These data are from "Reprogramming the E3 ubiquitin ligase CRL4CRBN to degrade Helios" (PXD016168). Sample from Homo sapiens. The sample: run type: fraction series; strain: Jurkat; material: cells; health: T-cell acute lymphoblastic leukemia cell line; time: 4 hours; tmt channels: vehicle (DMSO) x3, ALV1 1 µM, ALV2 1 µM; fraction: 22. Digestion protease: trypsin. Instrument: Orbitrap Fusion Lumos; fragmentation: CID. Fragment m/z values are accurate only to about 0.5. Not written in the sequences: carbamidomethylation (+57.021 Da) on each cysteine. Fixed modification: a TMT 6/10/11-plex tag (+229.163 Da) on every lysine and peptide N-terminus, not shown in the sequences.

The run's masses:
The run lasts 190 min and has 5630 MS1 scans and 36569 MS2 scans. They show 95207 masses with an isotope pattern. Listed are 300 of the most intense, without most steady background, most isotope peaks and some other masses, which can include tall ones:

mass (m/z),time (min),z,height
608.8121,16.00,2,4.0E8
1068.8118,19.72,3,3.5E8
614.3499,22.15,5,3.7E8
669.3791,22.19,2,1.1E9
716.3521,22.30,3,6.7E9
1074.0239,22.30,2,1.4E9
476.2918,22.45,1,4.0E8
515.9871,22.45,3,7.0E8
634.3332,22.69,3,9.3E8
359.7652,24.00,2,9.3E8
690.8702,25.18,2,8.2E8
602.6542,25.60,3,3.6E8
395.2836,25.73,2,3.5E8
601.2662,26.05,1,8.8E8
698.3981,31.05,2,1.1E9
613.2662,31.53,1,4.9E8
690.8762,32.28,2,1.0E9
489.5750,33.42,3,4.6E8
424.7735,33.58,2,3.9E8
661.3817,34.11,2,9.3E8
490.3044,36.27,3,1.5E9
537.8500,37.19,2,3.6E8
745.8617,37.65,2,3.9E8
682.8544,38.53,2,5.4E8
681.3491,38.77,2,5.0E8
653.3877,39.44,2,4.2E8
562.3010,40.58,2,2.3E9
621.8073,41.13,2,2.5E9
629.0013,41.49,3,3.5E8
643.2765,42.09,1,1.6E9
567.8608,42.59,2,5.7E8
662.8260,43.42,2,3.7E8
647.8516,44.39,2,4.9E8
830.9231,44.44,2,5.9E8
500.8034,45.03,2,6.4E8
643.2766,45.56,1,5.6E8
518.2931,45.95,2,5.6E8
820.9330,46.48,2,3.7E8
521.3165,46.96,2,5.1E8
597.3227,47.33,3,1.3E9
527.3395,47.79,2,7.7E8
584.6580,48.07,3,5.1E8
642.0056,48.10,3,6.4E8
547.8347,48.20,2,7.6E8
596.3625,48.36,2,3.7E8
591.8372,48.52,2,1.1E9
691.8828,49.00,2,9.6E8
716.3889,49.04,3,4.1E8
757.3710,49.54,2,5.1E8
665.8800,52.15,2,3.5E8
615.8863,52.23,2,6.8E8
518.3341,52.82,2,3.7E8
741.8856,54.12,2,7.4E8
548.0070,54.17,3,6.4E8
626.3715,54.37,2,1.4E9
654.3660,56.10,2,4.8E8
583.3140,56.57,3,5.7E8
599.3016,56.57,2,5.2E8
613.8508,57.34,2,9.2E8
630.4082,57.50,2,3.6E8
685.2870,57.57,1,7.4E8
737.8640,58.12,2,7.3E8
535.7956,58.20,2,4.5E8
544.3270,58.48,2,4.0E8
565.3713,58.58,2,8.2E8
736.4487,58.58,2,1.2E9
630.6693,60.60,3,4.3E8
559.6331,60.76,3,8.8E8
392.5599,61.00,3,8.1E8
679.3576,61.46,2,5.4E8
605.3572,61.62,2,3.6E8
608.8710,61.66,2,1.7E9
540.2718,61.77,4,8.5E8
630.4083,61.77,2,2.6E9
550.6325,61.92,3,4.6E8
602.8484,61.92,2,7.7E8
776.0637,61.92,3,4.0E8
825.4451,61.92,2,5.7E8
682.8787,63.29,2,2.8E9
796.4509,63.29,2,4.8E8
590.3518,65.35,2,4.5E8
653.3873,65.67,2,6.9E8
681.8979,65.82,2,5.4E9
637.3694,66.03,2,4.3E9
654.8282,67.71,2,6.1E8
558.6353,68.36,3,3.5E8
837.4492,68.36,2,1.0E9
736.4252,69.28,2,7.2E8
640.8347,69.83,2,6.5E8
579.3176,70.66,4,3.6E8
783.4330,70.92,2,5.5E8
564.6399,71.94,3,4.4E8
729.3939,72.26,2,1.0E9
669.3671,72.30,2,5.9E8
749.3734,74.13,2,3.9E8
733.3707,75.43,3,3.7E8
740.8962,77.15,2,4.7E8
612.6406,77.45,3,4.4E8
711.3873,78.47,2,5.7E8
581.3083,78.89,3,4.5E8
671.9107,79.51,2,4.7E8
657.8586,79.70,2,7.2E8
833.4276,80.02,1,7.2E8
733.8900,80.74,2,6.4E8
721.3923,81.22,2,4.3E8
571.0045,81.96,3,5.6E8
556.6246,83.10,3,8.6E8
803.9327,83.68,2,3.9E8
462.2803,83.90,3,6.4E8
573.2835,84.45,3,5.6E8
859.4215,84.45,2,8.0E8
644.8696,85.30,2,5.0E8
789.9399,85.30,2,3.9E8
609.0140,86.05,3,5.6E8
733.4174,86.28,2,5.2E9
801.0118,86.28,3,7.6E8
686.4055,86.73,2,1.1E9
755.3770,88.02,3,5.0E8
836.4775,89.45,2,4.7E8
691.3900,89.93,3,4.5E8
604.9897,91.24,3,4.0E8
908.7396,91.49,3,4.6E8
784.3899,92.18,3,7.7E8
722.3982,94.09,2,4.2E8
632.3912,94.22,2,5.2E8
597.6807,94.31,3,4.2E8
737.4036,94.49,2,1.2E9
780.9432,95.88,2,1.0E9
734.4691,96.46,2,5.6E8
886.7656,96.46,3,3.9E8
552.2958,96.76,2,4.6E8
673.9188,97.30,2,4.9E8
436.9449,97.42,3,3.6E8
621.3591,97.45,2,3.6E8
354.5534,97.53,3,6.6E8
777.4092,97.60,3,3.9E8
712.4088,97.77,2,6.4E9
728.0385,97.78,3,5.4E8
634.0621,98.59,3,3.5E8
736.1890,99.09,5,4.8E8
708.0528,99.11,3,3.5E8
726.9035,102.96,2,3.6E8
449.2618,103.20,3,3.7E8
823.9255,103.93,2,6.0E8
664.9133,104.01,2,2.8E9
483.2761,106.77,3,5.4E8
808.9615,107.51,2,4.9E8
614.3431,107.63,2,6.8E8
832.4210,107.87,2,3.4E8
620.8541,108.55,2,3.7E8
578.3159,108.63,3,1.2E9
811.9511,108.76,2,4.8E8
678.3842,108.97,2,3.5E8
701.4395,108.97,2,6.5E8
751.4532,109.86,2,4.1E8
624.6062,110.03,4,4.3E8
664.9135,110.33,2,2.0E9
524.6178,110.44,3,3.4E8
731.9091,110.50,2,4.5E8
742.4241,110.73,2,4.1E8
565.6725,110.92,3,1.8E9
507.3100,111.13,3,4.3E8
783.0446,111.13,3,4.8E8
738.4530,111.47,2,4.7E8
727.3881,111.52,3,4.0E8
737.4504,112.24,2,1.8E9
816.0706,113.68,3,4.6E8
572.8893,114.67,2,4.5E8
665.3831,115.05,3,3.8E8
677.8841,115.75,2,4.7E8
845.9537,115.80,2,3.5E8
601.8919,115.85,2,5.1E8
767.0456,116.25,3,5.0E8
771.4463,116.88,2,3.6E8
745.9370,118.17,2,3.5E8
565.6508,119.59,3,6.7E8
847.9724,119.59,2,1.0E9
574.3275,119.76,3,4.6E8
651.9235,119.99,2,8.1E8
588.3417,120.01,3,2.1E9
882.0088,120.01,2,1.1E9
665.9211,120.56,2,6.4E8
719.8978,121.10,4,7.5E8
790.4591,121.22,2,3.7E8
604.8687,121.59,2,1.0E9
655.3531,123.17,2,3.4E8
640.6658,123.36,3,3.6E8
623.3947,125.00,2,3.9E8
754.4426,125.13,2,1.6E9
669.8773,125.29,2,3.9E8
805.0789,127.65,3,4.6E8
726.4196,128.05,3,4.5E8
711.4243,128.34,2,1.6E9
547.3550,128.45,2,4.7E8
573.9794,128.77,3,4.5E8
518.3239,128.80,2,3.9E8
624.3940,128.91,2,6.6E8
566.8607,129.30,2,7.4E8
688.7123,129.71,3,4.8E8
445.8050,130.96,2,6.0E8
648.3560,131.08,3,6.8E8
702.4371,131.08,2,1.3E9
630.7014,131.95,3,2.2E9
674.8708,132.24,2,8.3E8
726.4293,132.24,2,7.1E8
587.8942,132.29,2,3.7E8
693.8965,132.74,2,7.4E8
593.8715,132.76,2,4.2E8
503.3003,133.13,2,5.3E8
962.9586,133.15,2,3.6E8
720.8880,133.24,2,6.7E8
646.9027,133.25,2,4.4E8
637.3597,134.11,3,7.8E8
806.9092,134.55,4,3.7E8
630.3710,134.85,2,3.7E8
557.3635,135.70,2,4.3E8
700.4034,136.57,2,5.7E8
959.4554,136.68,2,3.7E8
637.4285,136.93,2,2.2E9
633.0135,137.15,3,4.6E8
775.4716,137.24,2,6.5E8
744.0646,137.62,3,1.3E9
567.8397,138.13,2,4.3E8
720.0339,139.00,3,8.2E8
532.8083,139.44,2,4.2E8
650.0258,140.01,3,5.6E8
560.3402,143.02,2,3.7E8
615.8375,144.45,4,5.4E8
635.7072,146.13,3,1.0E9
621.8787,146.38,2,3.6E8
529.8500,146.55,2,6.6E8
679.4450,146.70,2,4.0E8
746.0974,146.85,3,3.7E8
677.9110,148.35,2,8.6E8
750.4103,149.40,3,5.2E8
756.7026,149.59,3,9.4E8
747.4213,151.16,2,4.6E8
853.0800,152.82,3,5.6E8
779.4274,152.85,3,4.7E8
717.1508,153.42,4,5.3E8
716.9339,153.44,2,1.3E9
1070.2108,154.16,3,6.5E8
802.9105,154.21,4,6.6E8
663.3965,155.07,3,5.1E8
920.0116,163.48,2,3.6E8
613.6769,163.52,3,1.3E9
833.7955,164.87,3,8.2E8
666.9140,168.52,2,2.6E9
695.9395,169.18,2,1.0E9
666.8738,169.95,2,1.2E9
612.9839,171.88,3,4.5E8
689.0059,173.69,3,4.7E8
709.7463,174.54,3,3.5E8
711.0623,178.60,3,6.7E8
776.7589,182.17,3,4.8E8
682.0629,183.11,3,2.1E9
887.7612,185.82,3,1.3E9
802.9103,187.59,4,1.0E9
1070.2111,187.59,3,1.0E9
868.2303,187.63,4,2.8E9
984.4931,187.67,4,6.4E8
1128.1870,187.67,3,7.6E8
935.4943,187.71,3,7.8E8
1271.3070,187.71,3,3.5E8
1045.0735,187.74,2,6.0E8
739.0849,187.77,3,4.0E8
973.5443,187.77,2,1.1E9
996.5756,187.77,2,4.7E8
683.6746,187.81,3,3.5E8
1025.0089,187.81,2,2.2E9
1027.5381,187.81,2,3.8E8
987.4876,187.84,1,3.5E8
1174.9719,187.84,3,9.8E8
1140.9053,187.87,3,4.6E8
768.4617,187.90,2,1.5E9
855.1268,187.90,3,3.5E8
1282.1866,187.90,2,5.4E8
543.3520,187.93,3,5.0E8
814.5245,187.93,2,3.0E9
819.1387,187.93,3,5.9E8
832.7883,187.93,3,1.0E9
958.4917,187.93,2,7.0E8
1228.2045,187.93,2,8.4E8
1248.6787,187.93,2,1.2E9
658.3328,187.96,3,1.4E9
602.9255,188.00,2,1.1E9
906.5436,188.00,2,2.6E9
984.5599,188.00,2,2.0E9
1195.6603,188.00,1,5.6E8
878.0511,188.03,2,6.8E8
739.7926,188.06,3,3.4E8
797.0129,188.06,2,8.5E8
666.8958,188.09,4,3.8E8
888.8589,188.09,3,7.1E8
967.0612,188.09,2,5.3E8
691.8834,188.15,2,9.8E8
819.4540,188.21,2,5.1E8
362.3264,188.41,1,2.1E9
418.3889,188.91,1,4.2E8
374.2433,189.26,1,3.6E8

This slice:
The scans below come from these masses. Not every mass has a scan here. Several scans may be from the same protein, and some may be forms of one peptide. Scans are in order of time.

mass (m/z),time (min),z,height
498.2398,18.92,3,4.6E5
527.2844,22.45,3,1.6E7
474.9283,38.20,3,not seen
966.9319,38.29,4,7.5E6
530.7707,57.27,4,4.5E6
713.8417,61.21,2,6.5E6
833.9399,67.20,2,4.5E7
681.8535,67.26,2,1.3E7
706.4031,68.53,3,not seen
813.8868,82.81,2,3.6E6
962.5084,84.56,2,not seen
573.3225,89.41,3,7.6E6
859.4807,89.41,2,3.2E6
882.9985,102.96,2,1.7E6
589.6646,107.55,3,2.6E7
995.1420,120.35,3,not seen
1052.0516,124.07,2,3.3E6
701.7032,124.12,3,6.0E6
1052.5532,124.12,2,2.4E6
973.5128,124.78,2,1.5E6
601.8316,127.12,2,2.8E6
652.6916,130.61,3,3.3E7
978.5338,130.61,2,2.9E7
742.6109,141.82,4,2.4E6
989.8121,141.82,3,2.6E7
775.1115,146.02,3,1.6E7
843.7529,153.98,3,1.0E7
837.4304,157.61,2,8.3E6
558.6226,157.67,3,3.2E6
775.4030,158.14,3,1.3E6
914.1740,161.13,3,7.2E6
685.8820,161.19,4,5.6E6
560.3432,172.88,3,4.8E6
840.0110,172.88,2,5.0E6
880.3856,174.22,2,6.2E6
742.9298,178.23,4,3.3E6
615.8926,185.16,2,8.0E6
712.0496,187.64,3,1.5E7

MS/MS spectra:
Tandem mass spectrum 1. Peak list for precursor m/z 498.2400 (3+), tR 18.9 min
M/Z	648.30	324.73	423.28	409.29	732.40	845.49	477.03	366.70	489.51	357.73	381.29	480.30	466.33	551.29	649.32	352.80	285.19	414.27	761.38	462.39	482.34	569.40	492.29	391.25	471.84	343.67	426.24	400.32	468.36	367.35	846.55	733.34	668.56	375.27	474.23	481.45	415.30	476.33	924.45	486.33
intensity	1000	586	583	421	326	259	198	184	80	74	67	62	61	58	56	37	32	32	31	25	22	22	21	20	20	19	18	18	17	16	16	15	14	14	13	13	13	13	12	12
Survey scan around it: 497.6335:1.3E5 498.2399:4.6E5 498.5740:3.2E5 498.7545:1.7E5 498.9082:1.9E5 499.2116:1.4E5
Match: HDSYIPCSER
ID confidence: confident
From: ARF GTPase-activating protein GIT2 (GIT2, Q14161)
Ions assigned:
- y5, 648.30
- y5++, 324.73
- b5++, 423.28
- b4, 732.40
- b5, 845.49
- b4++, 366.70
- y6++, 381.29
- y5 isotope, 649.32
- b3++, 285.19
- b5-H2O++, 414.27
- y6, 761.38
- b2, 482.34
- b3, 569.40
- precursor-H2O+++, 492.29
- y3, 391.25
- b5 isotope, 846.55
- b4 isotope, 733.34

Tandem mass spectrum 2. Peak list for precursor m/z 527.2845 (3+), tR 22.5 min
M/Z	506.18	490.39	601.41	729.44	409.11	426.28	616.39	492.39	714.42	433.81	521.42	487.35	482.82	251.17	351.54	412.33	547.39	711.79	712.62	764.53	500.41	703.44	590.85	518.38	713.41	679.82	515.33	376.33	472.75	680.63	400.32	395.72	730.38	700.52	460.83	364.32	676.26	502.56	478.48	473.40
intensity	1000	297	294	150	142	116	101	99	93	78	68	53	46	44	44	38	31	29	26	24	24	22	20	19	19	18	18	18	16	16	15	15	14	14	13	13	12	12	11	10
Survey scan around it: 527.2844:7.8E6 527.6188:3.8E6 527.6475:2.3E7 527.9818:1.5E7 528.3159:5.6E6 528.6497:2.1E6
Match: QQDLHLESPQR
ID confidence: confident
From: Coiled-coil domain-containing protein 86 (CCDC86, Q9H6F5)
Ions assigned:
- y8++, 490.39
- b3, 601.41
- y6, 729.44
- b5++, 426.28
- y5, 616.39
- b4, 714.42
- y7++, 433.81
- precursor-H2O+++, 521.42
- y4, 487.35
- b6++, 482.82
- b7++, 547.39
- b10++, 703.44
- y6 isotope, 730.38

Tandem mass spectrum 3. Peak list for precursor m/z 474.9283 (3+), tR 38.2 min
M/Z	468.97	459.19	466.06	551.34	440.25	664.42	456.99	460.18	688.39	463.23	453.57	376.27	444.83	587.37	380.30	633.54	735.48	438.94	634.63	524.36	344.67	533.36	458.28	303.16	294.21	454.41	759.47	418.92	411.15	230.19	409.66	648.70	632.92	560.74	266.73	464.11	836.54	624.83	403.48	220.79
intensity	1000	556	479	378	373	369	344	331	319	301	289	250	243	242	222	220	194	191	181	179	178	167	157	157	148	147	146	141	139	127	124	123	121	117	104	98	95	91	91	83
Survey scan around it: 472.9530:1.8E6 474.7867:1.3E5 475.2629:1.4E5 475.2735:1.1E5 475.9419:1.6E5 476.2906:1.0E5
Match: GTYLATFHQR
ID confidence: confident
From: Eukaryotic translation initiation factor 3 subunit B (EIF3B, P55884)
Ions assigned:
- precursor-H2O+++, 468.97
- b3, 551.34
- y3, 440.25
- b4, 664.42
- y5, 688.39
- y4, 587.37
- y6++, 380.30
- b5, 735.48
- y5++, 344.67
- b3-H2O, 533.36
- y2, 303.16
- y4++, 294.21
- y6, 759.47
- b6++, 418.92
- b8++, 560.74
- b6, 836.54
- b9++, 624.83
- y3++, 220.79

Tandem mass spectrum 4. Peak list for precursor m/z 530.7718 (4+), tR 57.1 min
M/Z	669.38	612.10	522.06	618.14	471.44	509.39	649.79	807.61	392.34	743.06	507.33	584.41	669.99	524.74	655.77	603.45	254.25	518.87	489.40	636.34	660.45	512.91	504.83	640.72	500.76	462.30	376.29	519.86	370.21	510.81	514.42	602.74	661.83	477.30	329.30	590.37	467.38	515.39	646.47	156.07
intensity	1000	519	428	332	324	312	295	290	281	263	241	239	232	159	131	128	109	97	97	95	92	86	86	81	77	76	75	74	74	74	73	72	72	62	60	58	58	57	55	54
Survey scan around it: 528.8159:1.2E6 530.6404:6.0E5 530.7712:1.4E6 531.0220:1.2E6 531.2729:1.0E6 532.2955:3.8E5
Match: ERPEISPPSDFEHTIH
ID confidence: confident
From: Serine/threonine-protein kinase PAK 2 (PAK2, Q13177)
Ions assigned:
- b10++, 669.38
- b9++, 612.10
- b14+++, 618.14
- b6++, 471.44
- b12++, 807.61
- y6++, 392.34
- b11++, 743.06
- y4, 507.33
- a3 or b13+++, 584.41
- b15+++, 655.77
- y4++, 254.25
- y4-H2O, 489.40
- y5, 636.34
- b10-H2O++, 660.45
- y3, 370.21
- y8+++, 329.30
- y10++, 590.37
- y1, 156.07

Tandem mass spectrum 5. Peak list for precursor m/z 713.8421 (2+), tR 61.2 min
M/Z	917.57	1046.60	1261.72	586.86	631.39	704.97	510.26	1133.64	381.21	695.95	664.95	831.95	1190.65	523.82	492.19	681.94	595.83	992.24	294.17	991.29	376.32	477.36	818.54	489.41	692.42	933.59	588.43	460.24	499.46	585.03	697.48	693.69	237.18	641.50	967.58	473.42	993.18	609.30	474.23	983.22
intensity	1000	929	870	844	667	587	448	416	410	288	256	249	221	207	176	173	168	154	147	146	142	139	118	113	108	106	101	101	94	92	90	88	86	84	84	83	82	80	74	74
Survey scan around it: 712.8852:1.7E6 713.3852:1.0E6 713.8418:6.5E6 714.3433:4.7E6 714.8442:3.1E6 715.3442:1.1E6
Match: VCVETVESGAM[Oxidation]
ID confidence: confident
From: Isocitrate dehydrogenase [NADP], mitochondrial (IDH2, P48735)
Ions assigned:
- b6, 917.57
- b7, 1046.60
- b10, 1261.72
- precursor-H2O++, 704.97
- y5, 510.26
- b8, 1133.64
- y4, 381.21
- b9, 1190.65
- y5-H2O, 492.19
- y3, 294.17
- b5, 818.54
- b2, 489.41
- y7-H2O, 692.42
- b3, 588.43
- y2, 237.18
- y6, 609.30

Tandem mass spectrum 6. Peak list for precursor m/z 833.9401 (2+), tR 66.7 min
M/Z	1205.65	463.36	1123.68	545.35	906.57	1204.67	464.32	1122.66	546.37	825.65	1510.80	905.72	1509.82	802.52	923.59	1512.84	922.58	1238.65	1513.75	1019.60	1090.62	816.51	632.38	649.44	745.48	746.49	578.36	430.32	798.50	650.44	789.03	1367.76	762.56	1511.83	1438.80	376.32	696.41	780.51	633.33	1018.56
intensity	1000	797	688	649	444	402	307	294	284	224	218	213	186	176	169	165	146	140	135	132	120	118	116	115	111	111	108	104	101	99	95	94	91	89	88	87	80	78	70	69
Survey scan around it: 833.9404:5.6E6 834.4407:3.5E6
Match: AEDSICLADSK
ID confidence: confident
From: Wings apart-like protein homolog (WAPL, Q7Z5K2)
Ions assigned:
- y2, 463.36
- b3, 545.35
- b9, 1204.67
- y2 isotope, 464.32
- y8, 1122.66
- b3 isotope, 546.37
- y6, 922.58
- b4, 632.38
- y4, 649.44
- b5, 745.48
- y3, 578.36
- b2, 430.32
- y5, 762.56
- y1, 376.32
- b7, 1018.56

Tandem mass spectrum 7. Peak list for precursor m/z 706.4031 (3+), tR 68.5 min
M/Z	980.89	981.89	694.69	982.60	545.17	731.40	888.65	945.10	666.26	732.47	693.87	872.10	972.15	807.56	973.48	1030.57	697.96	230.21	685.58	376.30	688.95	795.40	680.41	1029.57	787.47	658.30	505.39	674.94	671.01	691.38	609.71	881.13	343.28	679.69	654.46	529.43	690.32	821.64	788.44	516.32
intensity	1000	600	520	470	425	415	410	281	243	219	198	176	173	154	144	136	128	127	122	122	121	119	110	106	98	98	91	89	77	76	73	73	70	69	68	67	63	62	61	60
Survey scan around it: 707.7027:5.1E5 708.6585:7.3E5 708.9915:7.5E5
Match: IGEEEIQ[Deamidated]KPEEK
ID confidence: confident
From: Splicing factor 3A subunit 1 (SF3A1, Q15459)
Ions assigned:
- y5++, 545.17
- y4, 731.40
- y7++, 666.26
- y4 isotope, 732.47
- b8++, 693.87
- y1, 376.30
- y9++, 795.40
- b7, 1029.57
- b5, 787.47
- b4, 658.30
- y2, 505.39
- y6++, 609.71
- b1, 343.28
- b3, 529.43
- b5 isotope, 788.44

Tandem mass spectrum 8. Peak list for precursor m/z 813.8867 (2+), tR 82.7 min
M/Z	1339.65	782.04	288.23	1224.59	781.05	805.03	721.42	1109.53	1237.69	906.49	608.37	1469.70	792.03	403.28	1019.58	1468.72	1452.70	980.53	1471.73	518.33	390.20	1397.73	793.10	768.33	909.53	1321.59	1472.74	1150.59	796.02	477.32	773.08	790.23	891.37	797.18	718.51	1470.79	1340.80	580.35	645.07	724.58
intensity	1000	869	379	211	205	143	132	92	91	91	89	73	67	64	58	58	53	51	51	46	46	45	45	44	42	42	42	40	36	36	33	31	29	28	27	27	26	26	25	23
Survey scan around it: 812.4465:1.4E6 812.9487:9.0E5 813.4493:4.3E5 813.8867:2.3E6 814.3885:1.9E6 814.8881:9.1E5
Match: CSMLSTAEDDIR
ID confidence: confident
From: Protein DBF4 homolog A (DBF4, Q9UBU7)
Ions assigned:
- b10, 1339.65
- y2, 288.23
- b9, 1224.59
- precursor-H2O++, 805.03
- b4, 721.42
- b8, 1109.53
- y11, 1237.69
- y8, 906.49
- b3, 608.37
- y3, 403.28
- y9, 1019.58
- b11, 1452.70
- b7, 980.53
- y4, 518.33
- b1, 390.20
- b6, 909.53
- b10-H2O, 1321.59
- y10, 1150.59
- b2, 477.32
- b6-H2O, 891.37
- y6, 718.51
- b10 isotope, 1340.80
- a3, 580.35

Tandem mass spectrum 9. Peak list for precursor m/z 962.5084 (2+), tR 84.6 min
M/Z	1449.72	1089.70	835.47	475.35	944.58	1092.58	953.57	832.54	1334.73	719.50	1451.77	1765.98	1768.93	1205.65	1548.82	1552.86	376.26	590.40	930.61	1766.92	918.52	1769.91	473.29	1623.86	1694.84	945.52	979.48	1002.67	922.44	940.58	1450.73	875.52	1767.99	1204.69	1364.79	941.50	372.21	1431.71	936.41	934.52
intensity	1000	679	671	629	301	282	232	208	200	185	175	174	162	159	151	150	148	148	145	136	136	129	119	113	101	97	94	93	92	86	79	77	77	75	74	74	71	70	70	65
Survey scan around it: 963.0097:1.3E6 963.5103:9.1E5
Match: AATSCDSGIIEDVK
ID confidence: confident
From: Isoform 3 of Transmembrane protein 131-like (TMEM131L, A2VDJ0-3)
Ions assigned:
- b12, 1449.72
- y8, 1089.70
- b6, 835.47
- y2, 475.35
- b9, 1092.58
- precursor-H2O++, 953.57
- y5, 832.54
- b11, 1334.73
- y4, 719.50
- y11, 1451.77
- b10, 1205.65
- b13, 1548.82
- y12, 1552.86
- y1, 376.26
- y3, 590.40
- b3, 473.29
- y13, 1623.86
- b8, 979.48
- y7, 1002.67
- b7, 922.44
- b12 isotope, 1450.73
- y9, 1204.69
- y10, 1364.79
- b2, 372.21
- b12-H2O, 1431.71

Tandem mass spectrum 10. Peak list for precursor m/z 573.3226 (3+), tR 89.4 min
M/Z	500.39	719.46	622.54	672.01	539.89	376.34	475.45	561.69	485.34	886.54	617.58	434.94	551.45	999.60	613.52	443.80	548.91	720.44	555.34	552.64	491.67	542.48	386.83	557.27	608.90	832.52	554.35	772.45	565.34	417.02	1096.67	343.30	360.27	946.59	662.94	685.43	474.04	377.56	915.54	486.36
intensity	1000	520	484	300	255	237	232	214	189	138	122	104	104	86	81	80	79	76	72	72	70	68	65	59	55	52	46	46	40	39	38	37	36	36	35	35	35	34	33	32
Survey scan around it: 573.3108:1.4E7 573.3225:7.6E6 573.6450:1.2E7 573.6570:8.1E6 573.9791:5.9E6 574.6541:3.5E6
Match: ISQGSSGSYFVK
ID confidence: probable
From: Phosphatidylinositol 4-kinase type 2-beta (PI4K2B, Q8TCG2)
Ions assigned:
- y3, 622.54
- b11++, 672.01
- b9-H2O++, 539.89
- y1, 376.34
- y2, 475.45
- y7-NH3, 999.60
- b10-H2O++, 613.52
- b9++, 548.91
- b6-NH3, 772.45
- b9, 1096.67
- b1, 343.30
- b11-H2O++, 662.94
- b5-NH3, 685.43
- b8-H2O, 915.54

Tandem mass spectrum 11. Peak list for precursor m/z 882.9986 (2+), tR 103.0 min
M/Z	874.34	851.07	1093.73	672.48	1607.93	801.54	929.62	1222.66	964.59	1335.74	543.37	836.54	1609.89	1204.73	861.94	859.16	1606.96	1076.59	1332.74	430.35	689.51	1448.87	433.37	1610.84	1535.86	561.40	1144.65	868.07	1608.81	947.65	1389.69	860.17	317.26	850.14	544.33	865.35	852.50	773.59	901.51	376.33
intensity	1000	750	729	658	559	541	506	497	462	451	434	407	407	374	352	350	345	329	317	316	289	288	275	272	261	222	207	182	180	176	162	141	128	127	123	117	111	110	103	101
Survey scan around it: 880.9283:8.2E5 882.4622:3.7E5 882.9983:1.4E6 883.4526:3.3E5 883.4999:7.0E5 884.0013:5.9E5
Match: SLLEEQFQQGK
ID confidence: confident
From: Small ribosomal subunit protein eS8 (RPS8, P62241)
Ions assigned:
- precursor-H2O++, 874.34
- y7, 1093.73
- b4, 672.48
- b5, 801.54
- b6, 929.62
- y8, 1222.66
- y6, 964.59
- y9, 1335.74
- b3 or y3-H2O, 543.37
- y5, 836.54
- b8, 1204.73
- b7, 1076.59
- b9, 1332.74
- b2, 430.35
- y4, 689.51
- y10, 1448.87
- y2, 433.37
- y3, 561.40
- y6-NH3, 947.65
- b10, 1389.69
- b1, 317.26
- a5, 773.59
- a6, 901.51
- y1, 376.33

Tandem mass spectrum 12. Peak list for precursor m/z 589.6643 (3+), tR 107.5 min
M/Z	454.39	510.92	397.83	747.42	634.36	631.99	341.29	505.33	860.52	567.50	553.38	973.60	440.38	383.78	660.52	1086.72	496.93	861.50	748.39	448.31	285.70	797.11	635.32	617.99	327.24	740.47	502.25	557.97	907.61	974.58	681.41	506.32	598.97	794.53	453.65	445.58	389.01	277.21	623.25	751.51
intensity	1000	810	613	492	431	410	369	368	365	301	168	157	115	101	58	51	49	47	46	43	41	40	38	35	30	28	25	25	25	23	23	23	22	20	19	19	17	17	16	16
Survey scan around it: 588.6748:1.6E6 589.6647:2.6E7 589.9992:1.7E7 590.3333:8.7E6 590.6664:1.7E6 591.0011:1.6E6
Match: EGHQLLLLEGCIR
ID confidence: confident
From: Caspase recruitment domain-containing protein 11 (CARD11, Q9BXL7)
Ions assigned:
- b6++, 454.39
- b7++, 510.92
- b5++, 397.83
- y6, 747.42
- y5, 634.36
- b9++, 631.99
- b4++, 341.29
- y4, 505.33
- y7, 860.52
- b8++, 567.50
- b3, 553.38
- y8, 973.60
- b10++, 660.52
- y9, 1086.72
- y7 isotope, 861.50
- y6 isotope, 748.39
- y3, 448.31
- b12++, 797.11
- y5 isotope, 635.32
- b11++, 740.47
- b6, 907.61
- y8 isotope, 974.58
- b4, 681.41
- y4 isotope, 506.32
- y10-H2O++, 598.97
- b5, 794.53

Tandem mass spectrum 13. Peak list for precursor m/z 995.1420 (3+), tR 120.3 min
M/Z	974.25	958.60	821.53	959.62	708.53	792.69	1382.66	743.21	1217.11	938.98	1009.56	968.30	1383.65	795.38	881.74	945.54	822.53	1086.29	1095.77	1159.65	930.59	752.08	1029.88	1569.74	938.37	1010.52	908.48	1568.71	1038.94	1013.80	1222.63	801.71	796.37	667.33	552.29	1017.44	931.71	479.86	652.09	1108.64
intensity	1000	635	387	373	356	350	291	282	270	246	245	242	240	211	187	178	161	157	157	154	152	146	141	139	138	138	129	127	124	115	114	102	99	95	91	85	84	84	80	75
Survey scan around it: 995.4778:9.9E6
Match: DYTVLHPSCLSVCNVTIQDTM[Oxidation]ER
ID confidence: confident
From: Wings apart-like protein homolog (WAPL, Q7Z5K2)
Ions assigned:
- b6, 958.60
- b5, 821.53
- b6 isotope, 959.62
- b4 or b10++, 708.53
- y20+++ or b12-H2O++, 792.69
- y11, 1382.66
- b11-H2O++, 743.21
- y8, 1009.56
- y11 isotope, 1383.65
- y6, 795.38
- b13++, 881.74
- b5 isotope, 822.53
- b17-H2O++, 1086.29
- a6, 930.59
- b11++, 752.08
- y13 isotope, 1569.74
- b14++, 938.37
- y8 isotope, 1010.52
- y7, 908.48
- y13, 1568.71
- b16++, 1038.94
- y17++, 1013.80
- y10, 1222.63
- b12++, 801.71
- y6 isotope, 796.37
- y5, 667.33
- y4, 552.29
- b6++, 479.86
- b9++, 652.09
- y9, 1108.64

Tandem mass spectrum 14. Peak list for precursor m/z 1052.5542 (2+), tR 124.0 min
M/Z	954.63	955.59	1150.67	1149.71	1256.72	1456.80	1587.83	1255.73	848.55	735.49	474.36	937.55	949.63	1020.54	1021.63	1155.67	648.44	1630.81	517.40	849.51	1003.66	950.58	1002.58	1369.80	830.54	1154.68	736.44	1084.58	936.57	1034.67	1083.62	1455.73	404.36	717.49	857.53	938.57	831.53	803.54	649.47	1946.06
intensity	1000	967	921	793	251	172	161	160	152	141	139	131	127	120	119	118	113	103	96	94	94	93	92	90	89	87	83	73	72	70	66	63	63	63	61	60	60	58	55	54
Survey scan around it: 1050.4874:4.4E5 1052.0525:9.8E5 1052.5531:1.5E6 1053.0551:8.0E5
Match: SSIMSITAEPPGNDSIVR via the M+1 peak
ID confidence: confident
From: Caspase recruitment domain-containing protein 11 (CARD11, Q9BXL7)
Ions assigned:
- y9, 954.63
- b9, 1149.71
- y12, 1255.73
- b6, 848.55
- b5, 735.49
- y4, 474.36
- y9-NH3, 937.55
- b7, 949.63
- b8, 1020.54
- b4, 648.44
- b3, 517.40
- b6 isotope, 849.51
- b8-NH3, 1003.66
- b7 isotope, 950.58
- b8-H2O, 1002.58
- b6-H2O, 830.54
- y11, 1154.68
- b5 isotope, 736.44
- y9-H2O, 936.57
- y10, 1083.62
- y14, 1455.73
- b2, 404.36
- b5-H2O, 717.49
- y8, 857.53
- y9-NH3 isotope, 938.57
- b4 isotope, 649.47

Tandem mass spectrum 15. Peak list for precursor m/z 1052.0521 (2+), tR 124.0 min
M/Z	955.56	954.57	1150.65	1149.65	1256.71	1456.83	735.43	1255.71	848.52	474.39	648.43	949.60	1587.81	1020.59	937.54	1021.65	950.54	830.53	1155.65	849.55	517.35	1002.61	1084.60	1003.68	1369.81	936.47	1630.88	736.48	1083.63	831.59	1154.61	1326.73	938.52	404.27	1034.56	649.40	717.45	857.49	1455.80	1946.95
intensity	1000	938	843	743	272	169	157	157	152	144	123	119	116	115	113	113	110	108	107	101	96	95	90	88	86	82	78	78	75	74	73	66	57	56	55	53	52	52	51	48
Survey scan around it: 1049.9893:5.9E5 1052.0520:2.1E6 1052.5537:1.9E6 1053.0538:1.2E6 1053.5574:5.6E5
Match: SSIMSITAEPPGNDSIVR
ID confidence: confident
From: Caspase recruitment domain-containing protein 11 (CARD11, Q9BXL7)
Ions assigned:
- y9, 954.57
- b9, 1149.65
- b5, 735.43
- y12, 1255.71
- b6, 848.52
- y4, 474.39
- b4, 648.43
- b7, 949.60
- b8, 1020.59
- y9-NH3, 937.54
- b6-H2O, 830.53
- b6 isotope, 849.55
- b3, 517.35
- b8-H2O, 1002.61
- y9-H2O, 936.47
- b5 isotope, 736.48
- y10, 1083.63
- b6-H2O isotope, 831.59
- y11, 1154.61
- b11-NH3, 1326.73
- y9-NH3 isotope, 938.52
- b2, 404.27
- b4 isotope, 649.40
- b5-H2O, 717.45
- y8, 857.49
- y14, 1455.80

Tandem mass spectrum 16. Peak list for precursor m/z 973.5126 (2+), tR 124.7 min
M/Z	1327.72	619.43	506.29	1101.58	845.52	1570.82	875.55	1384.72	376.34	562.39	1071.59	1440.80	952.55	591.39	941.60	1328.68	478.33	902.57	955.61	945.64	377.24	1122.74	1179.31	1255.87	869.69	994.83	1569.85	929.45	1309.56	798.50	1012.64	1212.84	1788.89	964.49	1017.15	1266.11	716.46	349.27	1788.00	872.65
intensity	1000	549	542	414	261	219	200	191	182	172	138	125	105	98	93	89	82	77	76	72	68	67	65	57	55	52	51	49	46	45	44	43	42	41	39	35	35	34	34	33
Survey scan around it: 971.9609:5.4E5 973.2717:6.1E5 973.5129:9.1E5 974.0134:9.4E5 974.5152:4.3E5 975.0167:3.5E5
Match: FEIPEPEPTDADK
ID confidence: confident
From: Son of sevenless homolog 2 (SOS2, Q07890)
Ions assigned:
- y10, 1327.72
- b3, 619.43
- b2, 506.29
- y8, 1101.58
- b5, 845.52
- b12, 1570.82
- y6, 875.55
- b10, 1384.72
- y1, 376.34
- y3, 562.39
- b7, 1071.59
- y11, 1440.80
- a3, 591.39
- y10 isotope, 1328.68
- a2, 478.33
- b1, 377.24
- y12, 1569.85
- y10-H2O, 1309.56
- precursor-H2O++, 964.49
- b4, 716.46
- a1, 349.27

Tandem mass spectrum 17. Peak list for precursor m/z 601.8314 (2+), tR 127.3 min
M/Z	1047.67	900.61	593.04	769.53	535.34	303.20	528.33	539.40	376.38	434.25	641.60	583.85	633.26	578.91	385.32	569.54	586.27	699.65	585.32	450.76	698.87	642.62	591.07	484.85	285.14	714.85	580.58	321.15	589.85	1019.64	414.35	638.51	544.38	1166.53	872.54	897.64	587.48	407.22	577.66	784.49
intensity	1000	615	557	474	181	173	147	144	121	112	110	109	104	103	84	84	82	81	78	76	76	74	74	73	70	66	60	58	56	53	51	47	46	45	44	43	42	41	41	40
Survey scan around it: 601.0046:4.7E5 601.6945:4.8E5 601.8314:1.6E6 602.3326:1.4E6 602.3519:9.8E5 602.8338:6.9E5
Match: AINLQMFH
ID confidence: confident
From: RUN and FYVE domain-containing protein 1 (RUFY1, Q96T51)
Ions assigned:
- b7, 1047.67
- b6, 900.61
- precursor-H2O++, 593.04
- b5, 769.53
- y2, 303.20
- b3, 528.33
- y3, 434.25
- b4, 641.60
- y2-H2O, 285.14
- a7, 1019.64
- b2, 414.35
- y4-H2O, 544.38
- a6, 872.54

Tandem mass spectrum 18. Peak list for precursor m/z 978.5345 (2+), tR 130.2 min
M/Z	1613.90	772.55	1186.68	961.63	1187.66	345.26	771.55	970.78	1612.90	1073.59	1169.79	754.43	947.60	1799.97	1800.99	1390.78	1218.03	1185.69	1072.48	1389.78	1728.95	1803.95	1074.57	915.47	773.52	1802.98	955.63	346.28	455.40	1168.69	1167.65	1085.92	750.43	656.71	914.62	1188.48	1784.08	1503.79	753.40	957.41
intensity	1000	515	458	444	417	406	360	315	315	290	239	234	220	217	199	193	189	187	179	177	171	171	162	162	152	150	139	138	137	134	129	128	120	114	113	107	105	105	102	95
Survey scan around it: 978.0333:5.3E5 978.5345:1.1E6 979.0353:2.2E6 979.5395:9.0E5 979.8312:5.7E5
Match: PGALSNSESIPTIDGLR
ID confidence: probable
Ions assigned:
- y11, 1187.66
- y3, 345.26
- y7, 771.55
- y7-NH3, 754.43
- b10, 1185.69
- b9, 1072.48
- b3, 455.40
- b10-NH3, 1168.69
- b10-H2O, 1167.65
- y11 isotope, 1188.48
- y7-H2O, 753.40

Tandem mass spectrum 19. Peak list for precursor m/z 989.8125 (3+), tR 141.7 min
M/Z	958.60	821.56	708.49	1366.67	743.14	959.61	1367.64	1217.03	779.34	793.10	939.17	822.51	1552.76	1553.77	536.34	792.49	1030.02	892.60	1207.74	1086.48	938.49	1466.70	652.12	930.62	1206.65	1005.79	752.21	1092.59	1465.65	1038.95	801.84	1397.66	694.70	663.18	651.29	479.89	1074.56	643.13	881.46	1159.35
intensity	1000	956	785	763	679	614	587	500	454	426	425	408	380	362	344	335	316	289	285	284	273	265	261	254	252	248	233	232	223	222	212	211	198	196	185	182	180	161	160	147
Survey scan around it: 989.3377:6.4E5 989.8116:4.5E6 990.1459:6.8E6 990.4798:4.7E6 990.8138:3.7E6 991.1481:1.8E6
Against scan 13, the neutral mass is about 15.99 Da lighter. Recurring here: that scan's b6, b6++, b9++, b11++, b12++, b13++, b14++ and b16++. Moved by the same mass: scan 13's y4 to 536.34, y5 to 651.29, y6 to 779.34, y7 to 892.60, y9 to 1092.59.
Match: DYTVLHPSCLSVCNVTIQDTMER
ID confidence: confident
From: Wings apart-like protein homolog (WAPL, Q7Z5K2)
Ions assigned:
- b6, 958.60
- b5, 821.56
- b4, 708.49
- y11, 1366.67
- b11-H2O++, 743.14
- b6 isotope, 959.61
- y11 isotope, 1367.64
- b19++, 1217.03
- y6, 779.34
- b5 isotope, 822.51
- y13, 1552.76
- y13 isotope, 1553.77
- y4, 536.34
- b12-H2O++, 792.49
- y7, 892.60
- b19-H2O++, 1207.74
- b14++, 938.49
- b9++, 652.12
- a6, 930.62
- y10, 1206.65
- y17++, 1005.79
- b11++, 752.21
- y9, 1092.59
- y12, 1465.65
- b16++, 1038.95
- b12++, 801.84
- y5, 651.29
- b6++, 479.89
- b13++, 881.46
- b18++, 1159.35

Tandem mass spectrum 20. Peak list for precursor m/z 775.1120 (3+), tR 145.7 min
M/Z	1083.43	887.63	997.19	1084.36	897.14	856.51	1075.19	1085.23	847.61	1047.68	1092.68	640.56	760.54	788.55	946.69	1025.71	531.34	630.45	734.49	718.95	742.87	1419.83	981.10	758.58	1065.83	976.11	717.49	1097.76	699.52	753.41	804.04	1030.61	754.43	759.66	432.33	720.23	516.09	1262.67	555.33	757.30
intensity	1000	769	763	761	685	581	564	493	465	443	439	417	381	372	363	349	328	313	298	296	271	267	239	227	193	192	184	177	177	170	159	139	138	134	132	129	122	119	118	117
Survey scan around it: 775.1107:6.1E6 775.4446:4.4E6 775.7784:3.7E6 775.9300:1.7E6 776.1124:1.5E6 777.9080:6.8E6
Match: TTVVSAVPVMPRPPMASVVR
ID confidence: confident
From: Splicing factor 3A subunit 1 (SF3A1, Q15459)
Ions assigned:
- b7, 887.63
- y19++, 997.19
- y17++ or b15++, 897.14
- y8, 856.51
- b19++, 1075.19
- y16++, 847.61
- b6, 788.55
- y18++, 946.69
- b18++, 1025.71
- y5 or b3, 531.34
- b4, 630.45
- b12++, 734.49
- y13++, 718.95
- y13-NH3, 1419.83
- b17++, 976.11
- b5, 717.49
- b5-H2O, 699.52
- y15++, 804.04
- b2, 432.33
- y10++, 555.33

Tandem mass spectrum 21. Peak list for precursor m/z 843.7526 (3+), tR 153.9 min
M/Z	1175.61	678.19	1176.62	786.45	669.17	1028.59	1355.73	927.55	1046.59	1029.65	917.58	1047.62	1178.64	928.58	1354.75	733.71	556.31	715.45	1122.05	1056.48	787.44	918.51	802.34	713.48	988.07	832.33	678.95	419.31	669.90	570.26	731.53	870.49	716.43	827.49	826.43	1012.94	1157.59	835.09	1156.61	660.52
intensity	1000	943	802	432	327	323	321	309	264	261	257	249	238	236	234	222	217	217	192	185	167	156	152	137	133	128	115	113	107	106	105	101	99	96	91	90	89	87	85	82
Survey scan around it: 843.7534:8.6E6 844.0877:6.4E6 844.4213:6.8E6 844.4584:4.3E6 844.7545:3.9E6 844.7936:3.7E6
Match: GWLEAMEEPTQTGSNLHMLR
ID confidence: confident
From: Cullin-associated NEDD8-dissociated protein 2 (CAND2, O75155)
Ions assigned:
- b8, 1175.61
- y12++, 678.19
- b8 isotope, 1176.62
- b5, 786.45
- y9, 1028.59
- b10-H2O, 1355.73
- y8, 927.55
- b7, 1046.59
- y9 isotope, 1029.65
- b6, 917.58
- y8 isotope, 928.58
- y12, 1354.75
- y4, 556.31
- b4, 715.45
- b17++, 1056.48
- b5 isotope, 787.44
- b6 isotope, 918.51
- b12++, 802.34
- y3, 419.31
- y7, 870.49
- b4 isotope, 716.43
- b8-H2O, 1157.59
- y10, 1156.61

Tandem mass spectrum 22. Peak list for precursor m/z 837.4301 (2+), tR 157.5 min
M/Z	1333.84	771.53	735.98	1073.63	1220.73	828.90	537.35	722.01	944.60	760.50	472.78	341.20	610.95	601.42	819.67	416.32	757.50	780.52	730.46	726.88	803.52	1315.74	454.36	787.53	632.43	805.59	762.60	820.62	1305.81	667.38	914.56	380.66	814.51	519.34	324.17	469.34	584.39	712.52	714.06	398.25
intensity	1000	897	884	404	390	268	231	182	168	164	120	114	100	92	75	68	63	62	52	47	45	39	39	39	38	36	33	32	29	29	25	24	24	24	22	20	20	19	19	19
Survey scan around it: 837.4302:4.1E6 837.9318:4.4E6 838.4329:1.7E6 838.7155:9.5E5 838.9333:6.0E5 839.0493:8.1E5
Match: ECLQALEFLHAN
ID confidence: confident
From: Serine/threonine-protein kinase PAK 2 (PAK2, Q13177)
Ions assigned:
- b9, 1333.84
- b11++, 771.53
- b10++, 735.98
- b7, 1073.63
- b8, 1220.73
- b6, 944.60
- b4, 760.50
- y3, 341.20
- y5, 601.42
- y6, 730.46
- a5, 803.52
- y4, 454.36
- b3, 632.43
- a9, 1305.81
- y8, 914.56
- b5-NH3, 814.51
- b2, 519.34
- y3-NH3, 324.17
- y5-NH3, 584.39
- y6-H2O, 712.52

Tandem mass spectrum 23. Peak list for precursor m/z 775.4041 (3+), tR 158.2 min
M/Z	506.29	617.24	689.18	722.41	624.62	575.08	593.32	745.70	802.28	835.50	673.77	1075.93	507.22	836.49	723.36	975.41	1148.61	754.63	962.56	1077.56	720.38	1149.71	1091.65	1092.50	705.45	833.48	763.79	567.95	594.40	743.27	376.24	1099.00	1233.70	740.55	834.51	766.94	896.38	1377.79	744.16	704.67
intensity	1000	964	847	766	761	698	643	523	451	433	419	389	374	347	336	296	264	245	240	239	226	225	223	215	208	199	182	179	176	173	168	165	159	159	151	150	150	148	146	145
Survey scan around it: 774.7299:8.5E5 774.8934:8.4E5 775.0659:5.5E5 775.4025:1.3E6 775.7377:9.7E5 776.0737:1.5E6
Match: TYPELEEGVELLESPPHR
ID confidence: confident
From: Rho guanine nucleotide exchange factor TIAM1 (TIAM1, Q13009)
Ions assigned:
- y4, 506.29
- y11++, 617.24
- b10++, 689.18
- y6, 722.41
- b9++, 624.62
- b8++, 575.08
- y5, 593.32
- b11++, 745.70
- b12++, 802.28
- y7, 835.50
- b17++, 1075.93
- y4 isotope, 507.22
- y6 isotope, 723.36
- b8, 1148.61
- b6, 962.56
- y9, 1077.56
- b4, 720.38
- b8 isotope, 1149.71
- b7, 1091.65
- y6-NH3, 705.45
- b5, 833.48
- y5 isotope, 594.40
- y11, 1233.70

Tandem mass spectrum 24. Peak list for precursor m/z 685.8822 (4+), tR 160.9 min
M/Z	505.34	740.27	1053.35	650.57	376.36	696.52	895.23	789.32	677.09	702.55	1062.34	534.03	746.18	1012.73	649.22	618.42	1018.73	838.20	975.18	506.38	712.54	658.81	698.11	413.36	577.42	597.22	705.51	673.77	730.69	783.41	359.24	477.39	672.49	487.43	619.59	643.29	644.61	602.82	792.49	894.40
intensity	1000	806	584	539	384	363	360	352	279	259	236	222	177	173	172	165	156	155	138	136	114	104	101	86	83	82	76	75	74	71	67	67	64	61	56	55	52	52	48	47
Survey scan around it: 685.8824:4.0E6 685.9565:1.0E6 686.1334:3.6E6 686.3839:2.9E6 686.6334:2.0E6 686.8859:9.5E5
Match: IGALQLQLSQLHEQCSSLEK
ID confidence: confident
From: RUN and FYVE domain-containing protein 1 (RUFY1, Q96T51)
Ions assigned:
- y2, 505.34
- b17-H2O++, 1053.35
- y1, 376.36
- b14++, 895.23
- y15+++, 677.09
- b17++, 1062.34
- b8++, 534.03
- y3, 618.42
- b16++, 1018.73
- y12++, 838.20
- b15++, 975.18
- y2 isotope, 506.38
- b5, 712.54
- b11++, 698.11
- b6++, 413.36
- b9++, 577.42
- y4, 705.51
- y10++, 730.69
- y1-NH3, 359.24
- y3 isotope, 619.59
- y5, 792.49
- y13++, 894.40

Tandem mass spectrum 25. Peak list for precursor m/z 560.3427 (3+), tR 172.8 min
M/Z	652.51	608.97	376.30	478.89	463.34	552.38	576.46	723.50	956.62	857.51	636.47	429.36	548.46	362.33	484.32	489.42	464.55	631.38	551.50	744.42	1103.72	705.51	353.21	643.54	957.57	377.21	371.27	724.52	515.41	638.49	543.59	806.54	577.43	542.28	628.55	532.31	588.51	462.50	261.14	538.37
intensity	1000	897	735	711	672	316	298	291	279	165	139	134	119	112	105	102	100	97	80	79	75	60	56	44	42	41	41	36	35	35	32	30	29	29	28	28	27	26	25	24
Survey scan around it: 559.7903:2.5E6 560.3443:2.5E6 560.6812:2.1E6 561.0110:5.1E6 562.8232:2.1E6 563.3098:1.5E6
Match: SVVLNDVFLSK
ID confidence: confident
From: Isoform 3 of Transmembrane protein 131-like (TMEM131L, A2VDJ0-3) (or a close relative)
Ions assigned:
- b10++, 652.51
- b9++, 608.97
- y1, 376.30
- b7++, 478.89
- y2, 463.34
- b8++, 552.38
- y3, 576.46
- y4, 723.50
- b7, 956.62
- b6, 857.51
- b6++, 429.36
- y4++, 362.33
- b8, 1103.72
- y4-H2O, 705.51
- b10-H2O++, 643.54
- b7 isotope, 957.57
- y1 isotope, 377.21
- b3, 515.41
- y3 isotope, 577.43
- b4, 628.55

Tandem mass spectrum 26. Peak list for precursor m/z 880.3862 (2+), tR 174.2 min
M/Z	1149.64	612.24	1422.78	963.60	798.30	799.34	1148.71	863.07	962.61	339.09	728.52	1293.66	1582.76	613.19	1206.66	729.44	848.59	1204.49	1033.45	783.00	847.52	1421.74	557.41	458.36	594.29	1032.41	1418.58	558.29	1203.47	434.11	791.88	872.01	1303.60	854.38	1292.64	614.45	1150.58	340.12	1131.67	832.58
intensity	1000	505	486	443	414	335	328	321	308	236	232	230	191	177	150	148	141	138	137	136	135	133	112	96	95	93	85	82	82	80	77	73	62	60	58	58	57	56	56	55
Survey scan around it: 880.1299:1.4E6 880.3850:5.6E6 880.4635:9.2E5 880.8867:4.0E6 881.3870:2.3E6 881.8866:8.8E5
Match: LDVGNFSWGSECC
ID confidence: confident
From: Small ribosomal subunit protein eS8 (RPS8, P62241)
Ions assigned:
- y5, 612.24
- y6, 798.30
- b8, 1148.71
- b7, 962.61
- y2, 339.09
- b5, 728.52
- y5 isotope, 613.19
- a6, 847.52
- b11, 1421.74
- b3, 557.41
- b2, 458.36
- y5-H2O, 594.29
- y8, 1032.41
- y10, 1203.47
- b10, 1292.64
- b4, 614.45
- b8-NH3, 1131.67

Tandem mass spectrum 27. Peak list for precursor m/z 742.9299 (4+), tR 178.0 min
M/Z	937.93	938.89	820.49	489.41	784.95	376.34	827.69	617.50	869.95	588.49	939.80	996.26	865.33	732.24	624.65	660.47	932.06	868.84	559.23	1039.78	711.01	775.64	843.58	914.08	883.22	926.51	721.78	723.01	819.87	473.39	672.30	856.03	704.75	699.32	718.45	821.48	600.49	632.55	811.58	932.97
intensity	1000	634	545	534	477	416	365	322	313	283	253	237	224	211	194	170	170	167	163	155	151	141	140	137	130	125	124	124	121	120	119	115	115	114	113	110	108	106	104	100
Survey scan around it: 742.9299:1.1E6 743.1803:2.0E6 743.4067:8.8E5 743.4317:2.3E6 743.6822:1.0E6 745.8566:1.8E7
Match: FCQLLWRPRPPTLLSQEQIK
ID confidence: probable
From: Eukaryotic translation initiation factor 3 subunit B (EIF3B, P55884)
Ions assigned:
- y12++, 820.49
- y2, 489.41
- b17+++, 784.95
- y1, 376.34
- b18+++, 827.69
- y3, 617.50
- y13++, 868.84
- b15+++, 699.32
- y3-NH3, 600.49

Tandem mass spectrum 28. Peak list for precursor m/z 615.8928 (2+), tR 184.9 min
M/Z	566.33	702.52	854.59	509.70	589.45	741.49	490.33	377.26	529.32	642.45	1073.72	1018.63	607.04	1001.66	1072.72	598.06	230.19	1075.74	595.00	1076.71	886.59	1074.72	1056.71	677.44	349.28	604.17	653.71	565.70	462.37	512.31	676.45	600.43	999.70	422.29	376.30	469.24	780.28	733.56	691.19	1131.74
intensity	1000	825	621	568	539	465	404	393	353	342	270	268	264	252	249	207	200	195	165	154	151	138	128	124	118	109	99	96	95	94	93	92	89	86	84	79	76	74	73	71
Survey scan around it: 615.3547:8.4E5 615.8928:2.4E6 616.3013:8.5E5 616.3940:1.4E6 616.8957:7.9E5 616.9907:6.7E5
Match: FLVLPSLGR
ID confidence: confident
From: Serine/threonine-protein kinase VRK3 (VRK3, Q8IV63)
Ions assigned:
- b4, 702.52
- y8, 854.59
- b3, 589.45
- y7, 741.49
- b2, 490.33
- b1, 377.26
- y5, 529.32
- y6, 642.45
- precursor-H2O++, 607.04
- b6, 886.59
- b8, 1056.71
- a1, 349.28
- a2, 462.37
- y5-NH3, 512.31
- b7, 999.70

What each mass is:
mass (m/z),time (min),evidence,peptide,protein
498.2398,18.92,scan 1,HDSYIPCSER,GIT2
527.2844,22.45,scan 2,QQDLHLESPQR,CCDC86
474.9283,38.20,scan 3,GTYLATFHQR,EIF3B
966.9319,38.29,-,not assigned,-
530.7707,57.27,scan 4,ERPEISPPSDFEHTIH,PAK2
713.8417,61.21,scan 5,VCVETVESGAM[Oxidation],IDH2
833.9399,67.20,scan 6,AEDSICLADSK,WAPL
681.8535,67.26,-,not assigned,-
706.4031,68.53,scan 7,IGEEEIQ[Deamidated]KPEEK,SF3A1
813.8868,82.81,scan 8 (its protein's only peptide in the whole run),CSMLSTAEDDIR,DBF4 (rests on one peptide)
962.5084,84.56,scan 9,AATSCDSGIIEDVK,TMEM131L
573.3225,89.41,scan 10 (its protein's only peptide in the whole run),ISQGSSGSYFVK,PI4K2B (rests on one peptide)
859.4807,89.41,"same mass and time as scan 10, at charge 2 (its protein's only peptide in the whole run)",ISQGSSGSYFVK,PI4K2B (rests on one peptide)
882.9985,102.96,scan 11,SLLEEQFQQGK,RPS8
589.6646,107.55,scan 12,EGHQLLLLEGCIR,CARD11
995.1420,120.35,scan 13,DYTVLHPSCLSVCNVTIQDTM[Oxidation]ER,WAPL
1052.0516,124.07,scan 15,SSIMSITAEPPGNDSIVR,CARD11
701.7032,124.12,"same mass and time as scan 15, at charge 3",SSIMSITAEPPGNDSIVR,CARD11
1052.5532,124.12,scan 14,SSIMSITAEPPGNDSIVR via the M+1 peak,CARD11
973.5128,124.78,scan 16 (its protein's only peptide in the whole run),FEIPEPEPTDADK,SOS2 (rests on one peptide)
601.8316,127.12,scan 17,AINLQMFH,RUFY1
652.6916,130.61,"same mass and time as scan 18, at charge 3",PGALSNSESIPTIDGLR,-
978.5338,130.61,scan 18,PGALSNSESIPTIDGLR,-
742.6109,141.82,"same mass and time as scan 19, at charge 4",DYTVLHPSCLSVCNVTIQDTMER,WAPL
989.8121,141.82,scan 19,DYTVLHPSCLSVCNVTIQDTMER,WAPL
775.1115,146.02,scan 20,TTVVSAVPVMPRPPMASVVR,SF3A1
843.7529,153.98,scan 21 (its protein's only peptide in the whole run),GWLEAMEEPTQTGSNLHMLR,CAND2 (rests on one peptide)
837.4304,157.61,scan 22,ECLQALEFLHAN,PAK2
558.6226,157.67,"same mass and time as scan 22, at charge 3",ECLQALEFLHAN,PAK2
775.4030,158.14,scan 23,TYPELEEGVELLESPPHR,TIAM1
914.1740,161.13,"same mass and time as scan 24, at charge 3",IGALQLQLSQLHEQCSSLEK,RUFY1
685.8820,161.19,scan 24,IGALQLQLSQLHEQCSSLEK,RUFY1
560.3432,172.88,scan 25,SVVLNDVFLSK,TMEM131L (or a close relative)
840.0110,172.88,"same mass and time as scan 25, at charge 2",SVVLNDVFLSK,TMEM131L (or a close relative)
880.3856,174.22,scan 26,LDVGNFSWGSECC,RPS8
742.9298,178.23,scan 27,FCQLLWRPRPPTLLSQEQIK,EIF3B
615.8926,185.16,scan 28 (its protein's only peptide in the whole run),FLVLPSLGR,VRK3 (rests on one peptide)
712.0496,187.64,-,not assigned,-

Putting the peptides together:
- Scans 3 and 27: 2 peptides of Eukaryotic translation initiation factor 3 subunit B (EIF3B, P55884). These scans cover residues 346-355 and 699-718 of its 814 residues.
- Scans 4 and 22: 2 peptides of Serine/threonine-protein kinase PAK 2 (PAK2, Q13177). These scans cover residues 70-85 and 351-362 of its 524 residues.
- Scans 6, 13 and 19: 2 peptides of Wings apart-like protein homolog (WAPL, Q7Z5K2). These scans cover residues 357-379 and 901-911 of its 1190 residues.
- Scans 7 and 20: 2 peptides of Splicing factor 3A subunit 1 (SF3A1, Q15459). These scans cover residues 488-499 and 588-607 of its 793 residues.
- Scans 9 and 25: 2 peptides of Isoform 3 of Transmembrane protein 131-like (TMEM131L, A2VDJ0-3). These scans cover residues 354-367 and 420-430 of its 1526 residues. 1 of the peptides could also come from a close relative.
- Scans 11 and 26: 2 peptides of Small ribosomal subunit protein eS8 (RPS8, P62241). These scans cover residues 60-72 and 160-170 of its 208 residues.
- Scans 12, 14 and 15: 2 peptides of Caspase recruitment domain-containing protein 11 (CARD11, Q9BXL7). These scans cover residues 558-575 and 708-720 of its 1154 residues.
- Scans 17 and 24: 2 peptides of RUN and FYVE domain-containing protein 1 (RUFY1, Q96T51). These scans cover residues 461-468 and 530-549 of its 708 residues.